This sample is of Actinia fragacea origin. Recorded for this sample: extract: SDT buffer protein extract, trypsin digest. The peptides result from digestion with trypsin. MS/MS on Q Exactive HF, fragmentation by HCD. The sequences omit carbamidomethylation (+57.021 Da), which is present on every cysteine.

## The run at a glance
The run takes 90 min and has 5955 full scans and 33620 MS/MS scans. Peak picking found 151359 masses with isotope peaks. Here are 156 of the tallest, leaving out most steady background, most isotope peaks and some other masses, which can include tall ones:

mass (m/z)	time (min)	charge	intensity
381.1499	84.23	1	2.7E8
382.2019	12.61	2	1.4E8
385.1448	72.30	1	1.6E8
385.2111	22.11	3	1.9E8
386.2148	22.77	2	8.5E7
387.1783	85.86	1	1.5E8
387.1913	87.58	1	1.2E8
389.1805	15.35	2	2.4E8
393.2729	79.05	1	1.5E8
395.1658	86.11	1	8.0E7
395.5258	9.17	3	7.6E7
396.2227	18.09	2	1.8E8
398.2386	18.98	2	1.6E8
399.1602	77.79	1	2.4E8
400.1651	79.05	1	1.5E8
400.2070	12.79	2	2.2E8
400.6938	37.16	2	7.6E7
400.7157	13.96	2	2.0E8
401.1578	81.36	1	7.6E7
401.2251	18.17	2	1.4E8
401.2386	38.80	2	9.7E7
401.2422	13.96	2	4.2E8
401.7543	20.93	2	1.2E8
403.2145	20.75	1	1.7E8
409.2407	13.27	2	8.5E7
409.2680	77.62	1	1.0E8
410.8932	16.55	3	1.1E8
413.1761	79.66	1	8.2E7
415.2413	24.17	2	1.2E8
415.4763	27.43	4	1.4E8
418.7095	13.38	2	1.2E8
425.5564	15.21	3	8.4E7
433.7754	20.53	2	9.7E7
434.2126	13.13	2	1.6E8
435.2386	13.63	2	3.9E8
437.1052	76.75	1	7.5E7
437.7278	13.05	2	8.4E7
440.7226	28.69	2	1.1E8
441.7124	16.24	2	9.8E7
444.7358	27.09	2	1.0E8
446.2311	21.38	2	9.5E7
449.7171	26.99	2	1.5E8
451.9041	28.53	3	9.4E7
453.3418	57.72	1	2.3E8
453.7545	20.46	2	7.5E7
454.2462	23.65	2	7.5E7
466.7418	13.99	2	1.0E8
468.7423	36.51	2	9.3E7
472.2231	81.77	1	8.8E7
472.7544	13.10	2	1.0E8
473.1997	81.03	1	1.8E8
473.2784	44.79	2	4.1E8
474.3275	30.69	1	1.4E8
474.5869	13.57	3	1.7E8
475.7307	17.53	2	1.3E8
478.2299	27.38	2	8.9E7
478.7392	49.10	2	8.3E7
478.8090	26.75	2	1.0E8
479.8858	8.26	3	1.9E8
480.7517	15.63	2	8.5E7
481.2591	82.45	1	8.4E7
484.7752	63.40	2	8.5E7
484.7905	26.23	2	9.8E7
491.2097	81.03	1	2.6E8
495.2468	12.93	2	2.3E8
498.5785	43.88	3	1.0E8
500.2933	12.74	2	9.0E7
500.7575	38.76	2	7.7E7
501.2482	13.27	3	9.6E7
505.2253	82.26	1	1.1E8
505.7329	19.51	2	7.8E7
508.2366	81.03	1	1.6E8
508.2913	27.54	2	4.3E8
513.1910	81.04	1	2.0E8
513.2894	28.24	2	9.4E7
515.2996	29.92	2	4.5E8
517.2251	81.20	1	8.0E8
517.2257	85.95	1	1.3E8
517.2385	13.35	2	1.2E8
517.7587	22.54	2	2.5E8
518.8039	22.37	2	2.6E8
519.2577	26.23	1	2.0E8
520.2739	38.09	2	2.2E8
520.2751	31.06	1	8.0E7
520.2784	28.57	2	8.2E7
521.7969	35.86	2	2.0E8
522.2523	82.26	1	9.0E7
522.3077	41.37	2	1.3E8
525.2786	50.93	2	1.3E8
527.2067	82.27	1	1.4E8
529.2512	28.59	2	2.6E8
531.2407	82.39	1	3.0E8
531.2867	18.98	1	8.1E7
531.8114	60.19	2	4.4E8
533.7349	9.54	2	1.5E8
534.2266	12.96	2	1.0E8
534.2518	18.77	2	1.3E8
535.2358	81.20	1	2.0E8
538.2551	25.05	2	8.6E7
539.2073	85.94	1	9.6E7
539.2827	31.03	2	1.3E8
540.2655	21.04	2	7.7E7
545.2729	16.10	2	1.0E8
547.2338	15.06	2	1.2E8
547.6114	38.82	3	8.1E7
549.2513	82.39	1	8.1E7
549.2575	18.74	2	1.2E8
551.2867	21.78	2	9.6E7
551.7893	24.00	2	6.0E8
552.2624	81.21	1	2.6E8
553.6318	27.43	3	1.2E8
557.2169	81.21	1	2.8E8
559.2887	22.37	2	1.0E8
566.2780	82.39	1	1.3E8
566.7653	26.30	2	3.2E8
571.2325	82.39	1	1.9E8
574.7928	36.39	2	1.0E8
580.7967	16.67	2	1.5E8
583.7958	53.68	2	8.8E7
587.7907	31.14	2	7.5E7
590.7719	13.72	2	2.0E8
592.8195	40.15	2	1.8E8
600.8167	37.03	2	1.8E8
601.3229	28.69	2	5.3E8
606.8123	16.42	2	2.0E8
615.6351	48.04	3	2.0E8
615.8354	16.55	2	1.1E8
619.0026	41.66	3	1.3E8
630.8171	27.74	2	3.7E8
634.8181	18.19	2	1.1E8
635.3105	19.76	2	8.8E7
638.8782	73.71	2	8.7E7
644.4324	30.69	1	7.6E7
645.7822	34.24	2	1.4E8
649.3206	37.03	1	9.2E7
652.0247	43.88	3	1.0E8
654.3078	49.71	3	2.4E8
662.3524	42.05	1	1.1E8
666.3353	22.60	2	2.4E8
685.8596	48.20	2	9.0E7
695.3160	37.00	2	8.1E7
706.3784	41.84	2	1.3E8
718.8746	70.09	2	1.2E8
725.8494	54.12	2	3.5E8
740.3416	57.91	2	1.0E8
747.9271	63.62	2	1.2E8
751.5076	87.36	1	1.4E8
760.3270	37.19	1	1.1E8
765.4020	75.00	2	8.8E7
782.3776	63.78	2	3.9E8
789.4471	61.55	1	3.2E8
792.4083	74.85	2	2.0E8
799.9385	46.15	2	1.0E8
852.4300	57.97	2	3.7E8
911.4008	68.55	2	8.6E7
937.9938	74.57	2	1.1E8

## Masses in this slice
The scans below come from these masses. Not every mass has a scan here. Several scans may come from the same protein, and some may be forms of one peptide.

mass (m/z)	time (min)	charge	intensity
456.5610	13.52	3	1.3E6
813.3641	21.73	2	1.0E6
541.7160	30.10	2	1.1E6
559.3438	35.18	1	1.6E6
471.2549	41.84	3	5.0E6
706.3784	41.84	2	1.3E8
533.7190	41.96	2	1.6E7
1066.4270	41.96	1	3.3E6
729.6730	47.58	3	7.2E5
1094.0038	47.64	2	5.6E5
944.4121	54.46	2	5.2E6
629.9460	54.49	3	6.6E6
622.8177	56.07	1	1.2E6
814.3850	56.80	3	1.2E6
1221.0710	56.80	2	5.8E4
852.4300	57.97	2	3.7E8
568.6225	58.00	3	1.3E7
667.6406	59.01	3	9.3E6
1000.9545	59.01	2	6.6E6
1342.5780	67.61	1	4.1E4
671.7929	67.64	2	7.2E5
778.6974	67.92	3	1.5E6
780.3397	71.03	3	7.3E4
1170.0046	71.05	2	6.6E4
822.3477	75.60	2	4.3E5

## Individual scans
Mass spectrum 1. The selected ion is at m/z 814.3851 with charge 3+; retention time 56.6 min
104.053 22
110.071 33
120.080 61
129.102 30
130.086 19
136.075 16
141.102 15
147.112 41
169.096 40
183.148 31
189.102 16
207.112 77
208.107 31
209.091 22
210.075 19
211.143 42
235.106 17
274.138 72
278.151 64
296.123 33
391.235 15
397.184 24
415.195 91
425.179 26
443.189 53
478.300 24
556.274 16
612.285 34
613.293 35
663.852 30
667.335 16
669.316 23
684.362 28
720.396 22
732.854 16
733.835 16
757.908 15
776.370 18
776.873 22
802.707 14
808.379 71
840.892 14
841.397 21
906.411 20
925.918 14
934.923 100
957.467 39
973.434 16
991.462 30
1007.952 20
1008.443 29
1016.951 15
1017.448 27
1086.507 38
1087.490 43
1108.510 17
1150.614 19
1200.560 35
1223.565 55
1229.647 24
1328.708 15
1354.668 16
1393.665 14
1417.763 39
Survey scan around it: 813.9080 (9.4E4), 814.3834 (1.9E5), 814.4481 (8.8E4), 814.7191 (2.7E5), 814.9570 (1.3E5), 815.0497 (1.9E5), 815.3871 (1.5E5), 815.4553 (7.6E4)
Fragment ions: [(934.923, "y17++"), (207.112, "internal SF-CO"), (808.379, "precursor-H2O+++"), (278.151, "y2"), (120.080, "immonium F"), (1223.565, "y10"), (443.189, "b4-NH3"), (1087.490, "b11-H2O"), (147.112, "y1"), (957.467, "y8"), (1086.507, "y9"), (1200.560, "b12-H2O"), (613.293, "b6-NH3"), (612.285, "y10++"), (296.123, "b3-NH3"), (110.071, "immonium H"), (208.107, "b2-H2O"), (991.462, "y18++"), (129.102, "y1-H2O"), (1017.448, "b19-NH3++"), (669.316, "b13-H2O++"), (104.053, "immonium M"), (209.091, "b2-NH3"), (776.873, "y14++ isotope"), (841.397, "y15++ isotope"), (906.411, "y16++"), (130.086, "y1-NH3"), (776.370, "y14++"), (235.106, "internal SF"), (1108.510, "y20++"), (556.274, "b5-NH3"), (733.835, "b14-H2O++"), (973.434, "b18-H2O++"), (136.075, "immonium Y"), (732.854, "y13++"), (1016.951, "b19-H2O++"), (391.235, "y3"), (1393.665, "y12"), (925.918, "y17-H2O++"), (840.892, "y15++")]
Possible sequences:
  QPSFLGMESAGIHETTYNSIMK - 99%
Protein: Actin, cytoplasmic-like (LOC116305986, A0A6P8IXP3, Actinia tenebrosa)

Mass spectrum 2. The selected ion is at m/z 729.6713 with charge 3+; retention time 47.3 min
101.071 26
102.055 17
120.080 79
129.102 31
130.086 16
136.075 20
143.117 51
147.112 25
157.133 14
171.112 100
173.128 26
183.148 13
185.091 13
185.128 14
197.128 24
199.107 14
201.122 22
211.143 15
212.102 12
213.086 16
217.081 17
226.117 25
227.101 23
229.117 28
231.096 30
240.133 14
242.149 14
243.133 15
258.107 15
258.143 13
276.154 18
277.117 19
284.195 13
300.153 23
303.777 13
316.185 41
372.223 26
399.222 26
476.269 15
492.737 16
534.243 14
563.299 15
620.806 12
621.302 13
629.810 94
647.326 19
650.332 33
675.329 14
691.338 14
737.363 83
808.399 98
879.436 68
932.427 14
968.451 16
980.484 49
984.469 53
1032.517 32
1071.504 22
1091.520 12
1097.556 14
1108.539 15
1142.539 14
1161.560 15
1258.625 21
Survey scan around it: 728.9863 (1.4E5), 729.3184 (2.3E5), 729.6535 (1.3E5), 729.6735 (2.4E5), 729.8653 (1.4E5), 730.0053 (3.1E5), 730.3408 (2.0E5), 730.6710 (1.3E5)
Fragment ions: [(171.112, "b2"), (808.399, "y8"), (737.363, "y7"), (120.080, "immonium F"), (879.436, "y9"), (143.117, "a2"), (980.484, "y10"), (650.332, "y6"), (129.102, "y1-H2O"), (229.117, "internal LD"), (173.128, "internal SL-CO"), (101.071, "immonium Q"), (399.222, "b4"), (147.112, "y1"), (300.153, "internal ALD"), (201.122, "internal SL"), (277.117, "internal FE"), (276.154, "y2"), (102.055, "immonium E"), (130.086, "y1-NH3"), (258.107, "internal EQ"), (243.133, "internal LE"), (476.269, "y4"), (1108.539, "y11"), (563.299, "y5"), (185.128, "internal AL"), (932.427, "b8"), (675.329, "b6"), (157.133, "internal AL-CO"), (284.195, "b3"), (258.143, "y2-H2O"), (1091.520, "y11-NH3")]
Possible sequences:
  VALDFEQEM[+15.9949]QTAASSSSLEK - 99%
Protein: Actin, cytoplasmic-like (LOC116305986, A0A6P8IXP3, Actinia tenebrosa)

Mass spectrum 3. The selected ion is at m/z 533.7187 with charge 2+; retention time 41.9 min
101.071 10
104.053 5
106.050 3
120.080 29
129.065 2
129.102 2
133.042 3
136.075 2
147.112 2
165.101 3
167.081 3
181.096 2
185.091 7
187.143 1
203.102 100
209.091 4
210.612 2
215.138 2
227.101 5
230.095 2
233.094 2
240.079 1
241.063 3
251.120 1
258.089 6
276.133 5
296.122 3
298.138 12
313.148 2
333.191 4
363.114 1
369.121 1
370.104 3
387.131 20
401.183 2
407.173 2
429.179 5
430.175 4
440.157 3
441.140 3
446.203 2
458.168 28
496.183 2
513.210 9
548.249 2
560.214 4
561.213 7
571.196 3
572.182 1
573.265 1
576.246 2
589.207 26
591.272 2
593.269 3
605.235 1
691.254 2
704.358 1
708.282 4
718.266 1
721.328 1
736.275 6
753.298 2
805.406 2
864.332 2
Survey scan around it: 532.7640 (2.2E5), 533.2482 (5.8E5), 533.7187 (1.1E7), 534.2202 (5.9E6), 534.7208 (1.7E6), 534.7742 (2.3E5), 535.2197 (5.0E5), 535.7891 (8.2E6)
Fragment ions: [(203.102, "y2"), (120.080, "immonium F"), (458.168, "b4"), (589.207, "b5"), (387.131, "b3"), (298.138, "internal PEA"), (101.071, "immonium Q"), (185.091, "y2-H2O"), (561.213, "a5"), (736.275, "b6"), (258.089, "b2"), (104.053, "immonium M"), (227.101, "internal PE"), (276.133, "internal FQ"), (429.179, "internal PEAM"), (708.282, "a6"), (209.091, "internal PE-H2O"), (430.175, "a4"), (106.050, "y1"), (133.042, "a1"), (571.196, "b5-H2O"), (440.157, "b4-H2O"), (407.173, "internal MFQ"), (576.246, "internal PEAMF"), (230.095, "a2"), (864.332, "b7"), (313.148, "y3-H2O"), (369.121, "b3-H2O"), (718.266, "b6-H2O"), (240.079, "b2-H2O")]
Possible sequences:
  CPEAMFQPS - 99%
Protein: Actin, cytoplasmic-like (LOC116305986, A0A6P8IXP3, Actinia tenebrosa)

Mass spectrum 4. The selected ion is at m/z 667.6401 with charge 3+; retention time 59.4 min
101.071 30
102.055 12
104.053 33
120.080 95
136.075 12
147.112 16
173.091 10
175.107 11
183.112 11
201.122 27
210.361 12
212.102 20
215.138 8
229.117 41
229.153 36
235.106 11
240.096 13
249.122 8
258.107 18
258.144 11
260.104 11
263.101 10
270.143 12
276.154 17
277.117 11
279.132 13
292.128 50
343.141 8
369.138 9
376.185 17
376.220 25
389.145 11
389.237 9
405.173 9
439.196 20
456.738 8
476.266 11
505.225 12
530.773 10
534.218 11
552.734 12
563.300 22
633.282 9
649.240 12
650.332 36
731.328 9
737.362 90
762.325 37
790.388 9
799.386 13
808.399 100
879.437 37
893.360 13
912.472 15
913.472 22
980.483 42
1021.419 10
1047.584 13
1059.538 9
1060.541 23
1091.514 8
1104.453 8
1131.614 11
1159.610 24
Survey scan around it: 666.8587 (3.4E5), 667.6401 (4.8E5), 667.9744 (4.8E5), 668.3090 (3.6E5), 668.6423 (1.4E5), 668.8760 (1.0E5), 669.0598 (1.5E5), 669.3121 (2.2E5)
Relative to scan 2, the neutral mass is about 186.09 Da lighter. The peaks in common include that scan's y2, y4, y5, y6, y7, y8, y9 and y10.
Fragment ions: [(808.399, "y8"), (120.080, "immonium F"), (737.362, "y7"), (980.483, "y10"), (229.117, "b2"), (762.325, "b6"), (879.437, "y9"), (650.332, "y6"), (104.053, "immonium M"), (101.071, "immonium Q"), (201.122, "a2"), (563.300, "y5"), (258.107, "internal EQ"), (276.154, "y2"), (376.185, "b3"), (147.112, "y1"), (240.096, "internal EQ-H2O"), (893.360, "b7"), (505.225, "b4"), (102.055, "immonium E"), (277.117, "internal FE"), (260.104, "internal MQ"), (258.144, "y2-H2O"), (235.106, "internal DF-CO"), (389.145, "internal QEM"), (476.266, "y4"), (534.218, "internal FEQE"), (173.091, "internal TA"), (1021.419, "b8"), (263.101, "internal DF"), (405.173, "internal FEQ"), (389.237, "y3"), (790.388, "y8-H2O"), (633.282, "b5"), (249.122, "internal FE-CO"), (1091.514, "y11-NH3"), (1104.453, "b9-H2O")]
Possible sequences:
  LDFEQEMQTAASSSSLEK - 99%
Protein: Actin, cytoplasmic-like (LOC116305986, A0A6P8IXP3, Actinia tenebrosa)

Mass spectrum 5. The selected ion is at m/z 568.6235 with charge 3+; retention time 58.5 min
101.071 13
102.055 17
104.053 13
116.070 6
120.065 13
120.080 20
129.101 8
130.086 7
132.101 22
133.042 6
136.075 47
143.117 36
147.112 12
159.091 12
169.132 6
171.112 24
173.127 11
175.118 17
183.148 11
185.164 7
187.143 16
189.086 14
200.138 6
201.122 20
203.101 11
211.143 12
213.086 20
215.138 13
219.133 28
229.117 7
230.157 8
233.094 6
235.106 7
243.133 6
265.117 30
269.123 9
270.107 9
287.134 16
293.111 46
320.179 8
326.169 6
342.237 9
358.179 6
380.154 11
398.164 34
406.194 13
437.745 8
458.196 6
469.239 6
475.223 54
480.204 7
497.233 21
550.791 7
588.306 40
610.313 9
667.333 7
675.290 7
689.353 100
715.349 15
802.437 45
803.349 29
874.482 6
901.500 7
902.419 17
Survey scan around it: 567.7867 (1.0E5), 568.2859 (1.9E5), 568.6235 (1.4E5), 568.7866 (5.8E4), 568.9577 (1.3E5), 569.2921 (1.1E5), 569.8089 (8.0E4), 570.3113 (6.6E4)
Fragment ions: [(689.353, "y6"), (475.223, "y4"), (136.075, "immonium Y"), (293.111, "b2"), (802.437, "y7"), (588.306, "y5"), (143.117, "internal IG-CO"), (398.164, "internal PDGQ"), (265.117, "a2"), (803.349, "b7"), (171.112, "internal IG"), (497.233, "internal PDGQV"), (213.086, "internal PD"), (902.419, "b8"), (102.055, "immonium E"), (175.118, "y1"), (287.134, "y2-NH3"), (187.143, "internal IT-CO"), (215.138, "internal IT"), (406.194, "b3"), (101.071, "immonium Q"), (211.143, "internal LP"), (183.148, "internal LP-CO"), (270.107, "internal PDG"), (610.313, "internal PDGQVI"), (675.290, "b6"), (901.500, "y8"), (326.169, "internal LPD"), (458.196, "y4-NH3"), (243.133, "internal EL")]
Possible sequences:
  YELPDGQVITIGNER - 99%
Protein: Actin, cytoplasmic-like (LOC116305986, A0A6P8IXP3, Actinia tenebrosa)

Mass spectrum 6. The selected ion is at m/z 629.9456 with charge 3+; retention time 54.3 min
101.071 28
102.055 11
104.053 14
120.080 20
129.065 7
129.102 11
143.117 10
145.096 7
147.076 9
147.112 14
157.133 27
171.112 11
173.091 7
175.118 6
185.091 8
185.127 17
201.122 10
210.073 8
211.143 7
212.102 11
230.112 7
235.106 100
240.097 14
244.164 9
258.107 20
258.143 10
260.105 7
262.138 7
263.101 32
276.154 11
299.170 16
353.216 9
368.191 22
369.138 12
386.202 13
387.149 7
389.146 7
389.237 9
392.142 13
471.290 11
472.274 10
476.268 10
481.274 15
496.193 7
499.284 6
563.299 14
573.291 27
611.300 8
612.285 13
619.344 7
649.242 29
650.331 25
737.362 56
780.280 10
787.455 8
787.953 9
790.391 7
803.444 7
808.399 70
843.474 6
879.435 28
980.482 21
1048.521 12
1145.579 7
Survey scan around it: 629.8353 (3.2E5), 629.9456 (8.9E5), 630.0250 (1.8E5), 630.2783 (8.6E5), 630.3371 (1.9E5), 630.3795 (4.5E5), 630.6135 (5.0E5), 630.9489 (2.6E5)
Compared with scan 4, the neutral mass is about 113.08 Da lighter. Shared peaks include scan 4's y3, y4, y5, y6, y7, y8, y9 and y10. Shifted by that mass: scan 4's b3 to 263.101 (b2 here), b4 to 392.142 (b3 here), b6 to 649.242 (b5 here), b7 to 780.280 (b6 here).
Fragment ions: [(235.106, "a2"), (808.399, "y8"), (737.362, "y7"), (263.101, "b2"), (649.242, "b5"), (101.071, "immonium Q"), (879.435, "y9"), (650.331, "y6"), (980.482, "y10"), (258.107, "internal EQ"), (120.080, "immonium F"), (104.053, "immonium M"), (563.299, "y5"), (147.112, "y1"), (240.097, "internal EQ-H2O"), (392.142, "b3"), (369.138, "internal EQE-H2O"), (129.102, "y1-H2O"), (102.055, "immonium E"), (212.102, "internal QT-H2O"), (276.154, "y2"), (476.268, "y4"), (780.280, "b6"), (201.122, "internal SL"), (258.143, "y2-H2O"), (389.237, "y3"), (260.105, "internal MQ"), (389.146, "internal QEM"), (387.149, "internal EQE"), (173.091, "internal TA"), (790.391, "y8-H2O"), (145.096, "internal TA-CO"), (230.112, "internal QT")]
Possible sequences:
  DFEQEMQTAASSSSLEK - 99%
Protein: Actin, cytoplasmic-like (LOC116305986, A0A6P8IXP3, Actinia tenebrosa)

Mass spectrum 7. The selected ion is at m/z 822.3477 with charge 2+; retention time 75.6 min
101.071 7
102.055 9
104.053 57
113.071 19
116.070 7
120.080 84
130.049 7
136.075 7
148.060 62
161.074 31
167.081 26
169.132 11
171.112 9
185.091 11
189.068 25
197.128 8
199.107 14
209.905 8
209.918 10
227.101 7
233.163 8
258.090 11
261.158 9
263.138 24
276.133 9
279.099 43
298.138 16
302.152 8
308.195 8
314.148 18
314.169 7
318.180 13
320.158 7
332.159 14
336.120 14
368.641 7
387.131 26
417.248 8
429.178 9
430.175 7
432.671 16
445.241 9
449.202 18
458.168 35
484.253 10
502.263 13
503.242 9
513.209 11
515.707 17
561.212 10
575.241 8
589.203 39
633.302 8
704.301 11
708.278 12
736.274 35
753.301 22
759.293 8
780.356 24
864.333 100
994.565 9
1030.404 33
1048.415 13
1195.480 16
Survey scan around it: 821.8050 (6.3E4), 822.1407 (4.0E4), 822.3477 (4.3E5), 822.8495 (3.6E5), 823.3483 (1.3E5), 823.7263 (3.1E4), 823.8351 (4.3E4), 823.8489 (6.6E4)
Against scan 3, this peptide measures about 577.26 Da heavier. The peaks in common include that scan's b2, b3, b4, b5, b6 and b7. Moved by the same mass: scan 3's y2 to 780.356 (y7 here).
Fragment ions: [(864.333, "b7"), (120.080, "immonium F"), (148.060, "y1"), (104.053, "immonium M"), (279.099, "y2"), (589.203, "b5"), (736.274, "b6"), (458.168, "b4"), (1030.404, "b9-H2O"), (161.074, "internal GM-CO"), (167.081, "internal PS-H2O"), (387.131, "b3"), (189.068, "internal GM"), (780.356, "y7"), (449.202, "y4"), (314.148, "internal PSF-H2O"), (298.138, "internal PEA"), (1195.480, "b10"), (332.159, "internal PSF"), (199.107, "internal PE-CO"), (336.120, "y3"), (318.180, "internal FLG"), (1048.415, "b9"), (502.263, "internal PSFLG"), (708.278, "a6"), (704.301, "internal PEAMFQ"), (185.091, "internal PS"), (258.090, "b2"), (561.212, "a5"), (261.158, "internal FL"), (276.133, "internal FQ"), (429.178, "internal PEAM"), (445.241, "internal PSFL"), (171.112, "internal LG"), (102.055, "immonium E"), (302.152, "internal LGM"), (633.302, "internal PSFLGM"), (233.163, "internal FL-CO"), (430.175, "a4"), (101.071, "immonium Q"), (227.101, "internal PE"), (130.049, "y1-H2O")]
Possible sequences:
  CPEAMFQPSFLGME - 99%
Protein: Actin, cytoplasmic-like (LOC116305986, A0A6P8IXP3, Actinia tenebrosa)

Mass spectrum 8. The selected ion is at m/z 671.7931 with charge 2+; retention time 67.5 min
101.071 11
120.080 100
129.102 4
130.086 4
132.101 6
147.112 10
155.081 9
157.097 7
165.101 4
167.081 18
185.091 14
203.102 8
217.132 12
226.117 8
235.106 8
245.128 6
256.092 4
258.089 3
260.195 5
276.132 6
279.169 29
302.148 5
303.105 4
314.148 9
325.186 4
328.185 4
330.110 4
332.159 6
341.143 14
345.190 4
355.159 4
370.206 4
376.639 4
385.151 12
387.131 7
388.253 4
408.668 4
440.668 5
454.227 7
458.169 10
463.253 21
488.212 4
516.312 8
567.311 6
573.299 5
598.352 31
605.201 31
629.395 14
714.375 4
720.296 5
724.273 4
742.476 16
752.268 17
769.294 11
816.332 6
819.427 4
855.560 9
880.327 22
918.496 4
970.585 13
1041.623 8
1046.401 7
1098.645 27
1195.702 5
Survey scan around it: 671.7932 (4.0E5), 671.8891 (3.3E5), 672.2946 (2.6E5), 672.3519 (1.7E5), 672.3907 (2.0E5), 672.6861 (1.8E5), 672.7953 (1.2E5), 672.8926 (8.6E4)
Relative to scan 3, the neutral mass is about 276.15 Da heavier. The peaks in common include that scan's b2, b3 and b4.
Fragment ions: [(120.080, "immonium F"), (605.201, "b5"), (279.169, "y2"), (880.327, "b7"), (463.253, "y4"), (752.268, "b6"), (101.071, "immonium Q"), (458.169, "b4"), (314.148, "internal PSF-H2O"), (1046.401, "b9-H2O"), (387.131, "b3"), (332.159, "internal PSF"), (816.332, "b7-CH4SO"), (132.101, "y1"), (573.299, "y5-H2O"), (720.296, "internal PEAM[+15.9949]FQ"), (724.273, "a6"), (258.089, "b2")]
Possible sequences:
  CPEAM[+15.9949]FQPSFL - 99%
Protein: Actin, cytoplasmic-like (LOC116305986, A0A6P8IXP3, Actinia tenebrosa)

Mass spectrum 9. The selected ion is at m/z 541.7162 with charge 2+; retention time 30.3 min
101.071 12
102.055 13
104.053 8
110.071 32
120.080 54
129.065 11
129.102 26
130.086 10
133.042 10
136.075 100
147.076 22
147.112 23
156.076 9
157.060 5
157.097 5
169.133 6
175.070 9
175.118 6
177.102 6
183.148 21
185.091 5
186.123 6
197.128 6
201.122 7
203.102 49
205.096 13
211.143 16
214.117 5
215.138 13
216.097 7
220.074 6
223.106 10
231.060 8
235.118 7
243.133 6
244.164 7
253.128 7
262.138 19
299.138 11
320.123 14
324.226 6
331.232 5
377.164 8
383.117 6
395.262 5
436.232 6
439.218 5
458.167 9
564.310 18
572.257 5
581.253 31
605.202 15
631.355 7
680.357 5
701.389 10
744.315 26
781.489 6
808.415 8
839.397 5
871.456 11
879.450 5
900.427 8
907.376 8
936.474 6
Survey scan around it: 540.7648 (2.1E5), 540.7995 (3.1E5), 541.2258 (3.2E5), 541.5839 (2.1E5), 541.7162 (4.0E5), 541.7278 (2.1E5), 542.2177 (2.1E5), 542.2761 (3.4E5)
Relative to scan 3, this peptide measures about 15.99 Da heavier. Recurring here: scan 3's b4 and y2. Moved by the same mass: that scan's b5 to 605.202.
Fragment ions: [(120.080, "immonium F"), (203.102, "y2"), (605.202, "b5"), (102.055, "immonium E"), (101.071, "immonium Q"), (133.042, "a1"), (458.167, "b4"), (104.053, "immonium M"), (185.091, "y2-H2O")]
Possible sequences:
  CPEAM[+15.9949]FQPS - 50%
Protein: Actin, cytoplasmic-like (LOC116305986, A0A6P8IXP3, Actinia tenebrosa), if the peptide is right

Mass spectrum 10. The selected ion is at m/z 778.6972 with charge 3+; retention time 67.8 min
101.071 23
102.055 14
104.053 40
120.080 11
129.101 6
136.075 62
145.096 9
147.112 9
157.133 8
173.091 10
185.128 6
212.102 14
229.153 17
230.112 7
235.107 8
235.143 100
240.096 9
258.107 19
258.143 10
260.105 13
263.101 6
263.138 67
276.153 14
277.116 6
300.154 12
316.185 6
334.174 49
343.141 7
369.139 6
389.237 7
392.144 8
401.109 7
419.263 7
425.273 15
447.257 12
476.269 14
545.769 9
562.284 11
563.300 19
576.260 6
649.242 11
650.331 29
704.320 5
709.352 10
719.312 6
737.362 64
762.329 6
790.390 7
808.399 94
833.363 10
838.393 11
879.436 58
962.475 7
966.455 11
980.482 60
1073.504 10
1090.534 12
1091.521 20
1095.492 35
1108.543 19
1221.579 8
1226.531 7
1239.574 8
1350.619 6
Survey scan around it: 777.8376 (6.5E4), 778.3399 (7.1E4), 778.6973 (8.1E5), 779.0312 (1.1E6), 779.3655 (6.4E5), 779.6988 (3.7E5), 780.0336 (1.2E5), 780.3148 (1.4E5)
Relative to scan 4, this peptide measures about 333.17 Da heavier. Shared peaks include that scan's y3, y4, y5, y6, y7, y8, y9 and y10. Shifted by that mass: that scan's b2 to 562.284 (b5 here), b3 to 709.352 (b6 here), b4 to 838.393 (b7 here), b5 to 966.455 (b8 here), b6 to 1095.492 (b9 here).
Fragment ions: [(235.143, "a2"), (808.399, "y8"), (263.138, "b2"), (737.362, "y7"), (136.075, "immonium Y"), (980.482, "y10"), (879.436, "y9"), (334.174, "b3"), (104.053, "immonium M"), (1095.492, "b9"), (650.331, "y6"), (101.071, "immonium Q"), (1091.521, "y11-NH3"), (258.107, "internal EQ"), (563.300, "y5"), (1108.543, "y11"), (476.269, "y4"), (102.055, "immonium E"), (276.153, "y2"), (212.102, "internal QT-H2O"), (260.105, "internal MQ"), (300.154, "internal ALD"), (447.257, "b4"), (1090.534, "y11-H2O"), (838.393, "b7"), (120.080, "immonium F"), (562.284, "b5"), (966.455, "b8"), (258.143, "y2-H2O"), (709.352, "b6"), (173.091, "internal TA"), (147.112, "y1"), (240.096, "internal EQ-H2O"), (545.769, "y11-H2O++"), (145.096, "internal TA-CO"), (1221.579, "y12-H2O"), (1239.574, "y12"), (235.107, "internal DF-CO"), (392.144, "internal DFE"), (157.133, "internal AL-CO"), (230.112, "internal QT"), (389.237, "y3"), (419.263, "a4"), (962.475, "y10-H2O"), (790.390, "y8-H2O"), (1226.531, "b10"), (277.116, "internal FE"), (185.128, "internal AL"), (1350.619, "y13-H2O"), (129.101, "y1-H2O"), (263.101, "internal DF")]
Possible sequences:
  YVALDFEQEMQTAASSSSLEK - 99%
Protein: Actin, cytoplasmic-like (LOC116305986, A0A6P8IXP3, Actinia tenebrosa)

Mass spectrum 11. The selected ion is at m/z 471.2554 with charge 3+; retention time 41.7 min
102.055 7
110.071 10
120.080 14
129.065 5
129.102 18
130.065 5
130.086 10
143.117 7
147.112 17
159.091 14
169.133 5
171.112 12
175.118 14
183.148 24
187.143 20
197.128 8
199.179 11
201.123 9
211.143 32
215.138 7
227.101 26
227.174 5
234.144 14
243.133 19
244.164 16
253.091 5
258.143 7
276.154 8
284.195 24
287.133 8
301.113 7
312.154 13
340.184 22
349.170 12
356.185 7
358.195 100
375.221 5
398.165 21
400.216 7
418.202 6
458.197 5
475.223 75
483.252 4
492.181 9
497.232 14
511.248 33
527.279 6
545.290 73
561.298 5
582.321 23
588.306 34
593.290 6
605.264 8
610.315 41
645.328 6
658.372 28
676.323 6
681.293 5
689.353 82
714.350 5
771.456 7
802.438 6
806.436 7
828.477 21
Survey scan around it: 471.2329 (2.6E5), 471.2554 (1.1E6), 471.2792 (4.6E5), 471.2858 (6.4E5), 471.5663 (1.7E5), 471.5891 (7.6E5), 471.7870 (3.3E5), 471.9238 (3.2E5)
Against scan 5, the neutral mass is about 292.10 Da lighter. The peaks in common include that scan's y1, y4, y5, y6 and y7. Shifted by that mass: that scan's b7 to 511.248 (b5 here), b8 to 610.315 (b6 here).
Fragment ions: [(689.353, "y6"), (475.223, "y4"), (610.315, "b6"), (588.306, "y5"), (511.248, "b5"), (211.143, "b2"), (183.148, "a2"), (582.321, "a6"), (398.165, "internal PDGQ"), (175.118, "y1"), (497.232, "internal PDGQV"), (287.133, "y2-NH3"), (301.113, "internal DGQ"), (102.055, "immonium E"), (806.436, "b8-H2O"), (418.202, "y3"), (593.290, "b6-NH3"), (802.438, "y7"), (458.197, "y4-NH3"), (483.252, "a5")]
Possible sequences:
  LPDGQVITIGNER - 99%
Protein: Actin, cytoplasmic-like (LOC116305986, A0A6P8IXP3, Actinia tenebrosa)

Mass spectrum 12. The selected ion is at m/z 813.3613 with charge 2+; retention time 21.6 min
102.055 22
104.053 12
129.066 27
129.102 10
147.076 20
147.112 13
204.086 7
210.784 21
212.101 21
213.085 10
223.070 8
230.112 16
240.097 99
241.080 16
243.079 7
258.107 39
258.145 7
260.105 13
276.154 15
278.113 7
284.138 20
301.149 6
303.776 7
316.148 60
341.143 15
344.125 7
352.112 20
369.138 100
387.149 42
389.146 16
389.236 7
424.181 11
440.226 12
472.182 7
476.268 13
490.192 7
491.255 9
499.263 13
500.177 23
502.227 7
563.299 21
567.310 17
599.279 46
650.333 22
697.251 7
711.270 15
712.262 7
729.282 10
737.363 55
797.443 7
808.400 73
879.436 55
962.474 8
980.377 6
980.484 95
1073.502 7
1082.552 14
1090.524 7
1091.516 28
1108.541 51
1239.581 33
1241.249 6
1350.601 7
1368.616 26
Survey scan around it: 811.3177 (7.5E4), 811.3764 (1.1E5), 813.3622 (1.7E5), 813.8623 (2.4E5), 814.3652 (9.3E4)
Against scan 6, this peptide measures about 262.11 Da lighter. The peaks in common include scan 6's y3, y4, y5, y6, y7, y8, y9 and y10.
Fragment ions: [(369.138, "b3-H2O"), (240.097, "b2-H2O"), (980.484, "y10"), (808.400, "y8"), (879.436, "y9"), (737.363, "y7"), (1108.541, "y11"), (387.149, "b3"), (258.107, "b2"), (1239.581, "y12"), (1091.516, "y11-NH3"), (1368.616, "y13"), (500.177, "b4-H2O"), (650.333, "y6"), (102.055, "a1"), (563.299, "y5"), (389.146, "internal QEM"), (230.112, "a2"), (241.080, "b2-NH3"), (276.154, "y2"), (147.112, "y1"), (476.268, "y4"), (260.105, "internal MQ"), (440.226, "y9++"), (104.053, "immonium M"), (729.282, "b6-H2O"), (129.102, "y1-H2O"), (962.474, "y10-H2O"), (389.236, "y3"), (1090.524, "y11-H2O"), (258.145, "y2-H2O"), (490.192, "internal EMQT"), (301.149, "internal QTA")]
Possible sequences:
  EQEMQTAASSSSLEK - 90%
Protein: Actin, cytoplasmic-like (LOC116305986, A0A6P8IXP3, Actinia tenebrosa)

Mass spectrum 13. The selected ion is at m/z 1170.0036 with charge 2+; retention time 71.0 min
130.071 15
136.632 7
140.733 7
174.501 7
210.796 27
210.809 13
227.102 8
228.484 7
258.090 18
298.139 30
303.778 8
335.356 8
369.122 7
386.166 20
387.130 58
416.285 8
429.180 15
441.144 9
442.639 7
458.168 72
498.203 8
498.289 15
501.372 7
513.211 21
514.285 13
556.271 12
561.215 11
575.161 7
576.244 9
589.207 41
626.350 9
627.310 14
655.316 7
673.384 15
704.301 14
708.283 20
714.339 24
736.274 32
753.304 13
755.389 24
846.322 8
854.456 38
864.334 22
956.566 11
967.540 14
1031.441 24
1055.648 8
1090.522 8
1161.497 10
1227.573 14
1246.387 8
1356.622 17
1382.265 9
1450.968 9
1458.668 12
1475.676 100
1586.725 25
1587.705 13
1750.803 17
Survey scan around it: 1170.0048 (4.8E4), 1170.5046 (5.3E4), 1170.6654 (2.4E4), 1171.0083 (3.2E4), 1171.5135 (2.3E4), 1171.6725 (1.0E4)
Relative to scan 7, this peptide measures about 695.31 Da heavier. The peaks in common include that scan's b2, b3, b4, b5, b6 and b7. Shifted by that mass: scan 7's y3 to 1031.441 (y10 here), y7 to 1475.676 (y14 here).
Fragment ions: [(1475.676, "y14"), (458.168, "b4"), (387.130, "b3"), (589.207, "b5"), (736.274, "b6"), (298.139, "internal PEA"), (1031.441, "y10"), (714.339, "y7"), (864.334, "b7"), (708.283, "a6"), (386.166, "y3"), (258.090, "b2"), (1750.803, "y16"), (429.180, "internal PEAM"), (627.310, "y6"), (704.301, "internal PEAMFQ"), (556.271, "y5"), (561.215, "a5"), (1161.497, "precursor-NH3++"), (576.244, "internal PEAMF"), (846.322, "b7-H2O"), (227.102, "internal PE"), (369.122, "b3-H2O")]
Possible sequences:
  CPEAMFQPSFLGMESAGIHET - 99%
Protein: Actin, cytoplasmic-like (LOC116305986, A0A6P8IXP3, Actinia tenebrosa)

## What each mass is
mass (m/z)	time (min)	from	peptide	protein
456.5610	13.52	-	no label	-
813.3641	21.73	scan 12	EQEMQTAASSSSLEK	Actin, cytoplasmic-like (A0A6P8IXP3)
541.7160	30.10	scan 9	CPEAM[+15.9949]FQPS (uncertain)	Actin, cytoplasmic-like (A0A6P8IXP3), if the peptide is right
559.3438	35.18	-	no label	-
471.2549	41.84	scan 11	LPDGQVITIGNER	Actin, cytoplasmic-like (A0A6P8IXP3)
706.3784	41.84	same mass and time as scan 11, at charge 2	LPDGQVITIGNER	Actin, cytoplasmic-like (A0A6P8IXP3)
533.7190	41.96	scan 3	CPEAMFQPS	Actin, cytoplasmic-like (A0A6P8IXP3)
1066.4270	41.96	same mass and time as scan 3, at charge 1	CPEAMFQPS	Actin, cytoplasmic-like (A0A6P8IXP3)
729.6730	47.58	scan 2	VALDFEQEM[+15.9949]QTAASSSSLEK	Actin, cytoplasmic-like (A0A6P8IXP3)
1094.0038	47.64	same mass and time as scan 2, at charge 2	VALDFEQEM[+15.9949]QTAASSSSLEK	Actin, cytoplasmic-like (A0A6P8IXP3)
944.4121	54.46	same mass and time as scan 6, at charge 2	DFEQEMQTAASSSSLEK	Actin, cytoplasmic-like (A0A6P8IXP3)
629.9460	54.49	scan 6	DFEQEMQTAASSSSLEK	Actin, cytoplasmic-like (A0A6P8IXP3)
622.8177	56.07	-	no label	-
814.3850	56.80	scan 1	QPSFLGMESAGIHETTYNSIMK	Actin, cytoplasmic-like (A0A6P8IXP3)
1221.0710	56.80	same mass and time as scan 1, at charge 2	QPSFLGMESAGIHETTYNSIMK	Actin, cytoplasmic-like (A0A6P8IXP3)
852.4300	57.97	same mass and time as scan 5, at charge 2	YELPDGQVITIGNER	Actin, cytoplasmic-like (A0A6P8IXP3)
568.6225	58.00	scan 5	YELPDGQVITIGNER	Actin, cytoplasmic-like (A0A6P8IXP3)
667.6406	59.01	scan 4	LDFEQEMQTAASSSSLEK	Actin, cytoplasmic-like (A0A6P8IXP3)
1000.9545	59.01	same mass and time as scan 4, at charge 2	LDFEQEMQTAASSSSLEK	Actin, cytoplasmic-like (A0A6P8IXP3)
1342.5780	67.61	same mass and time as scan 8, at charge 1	CPEAM[+15.9949]FQPSFL	Actin, cytoplasmic-like (A0A6P8IXP3)
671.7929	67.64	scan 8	CPEAM[+15.9949]FQPSFL	Actin, cytoplasmic-like (A0A6P8IXP3)
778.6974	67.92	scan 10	YVALDFEQEMQTAASSSSLEK	Actin, cytoplasmic-like (A0A6P8IXP3)
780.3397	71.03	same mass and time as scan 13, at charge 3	CPEAMFQPSFLGMESAGIHET	Actin, cytoplasmic-like (A0A6P8IXP3)
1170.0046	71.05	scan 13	CPEAMFQPSFLGMESAGIHET	Actin, cytoplasmic-like (A0A6P8IXP3)
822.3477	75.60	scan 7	CPEAMFQPSFLGME	Actin, cytoplasmic-like (A0A6P8IXP3)

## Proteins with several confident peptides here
- Scans 1, 2, 3, 4, 5, 6, 7, 8, 10, 11, 12 and 13: 12 peptides of Actin, cytoplasmic-like (LOC116305986, A0A6P8IXP3, Actinia tenebrosa). These scans cover residues 219-239, 241-255 and 258-285 of its 376 residues. Scan 9 may belong here too.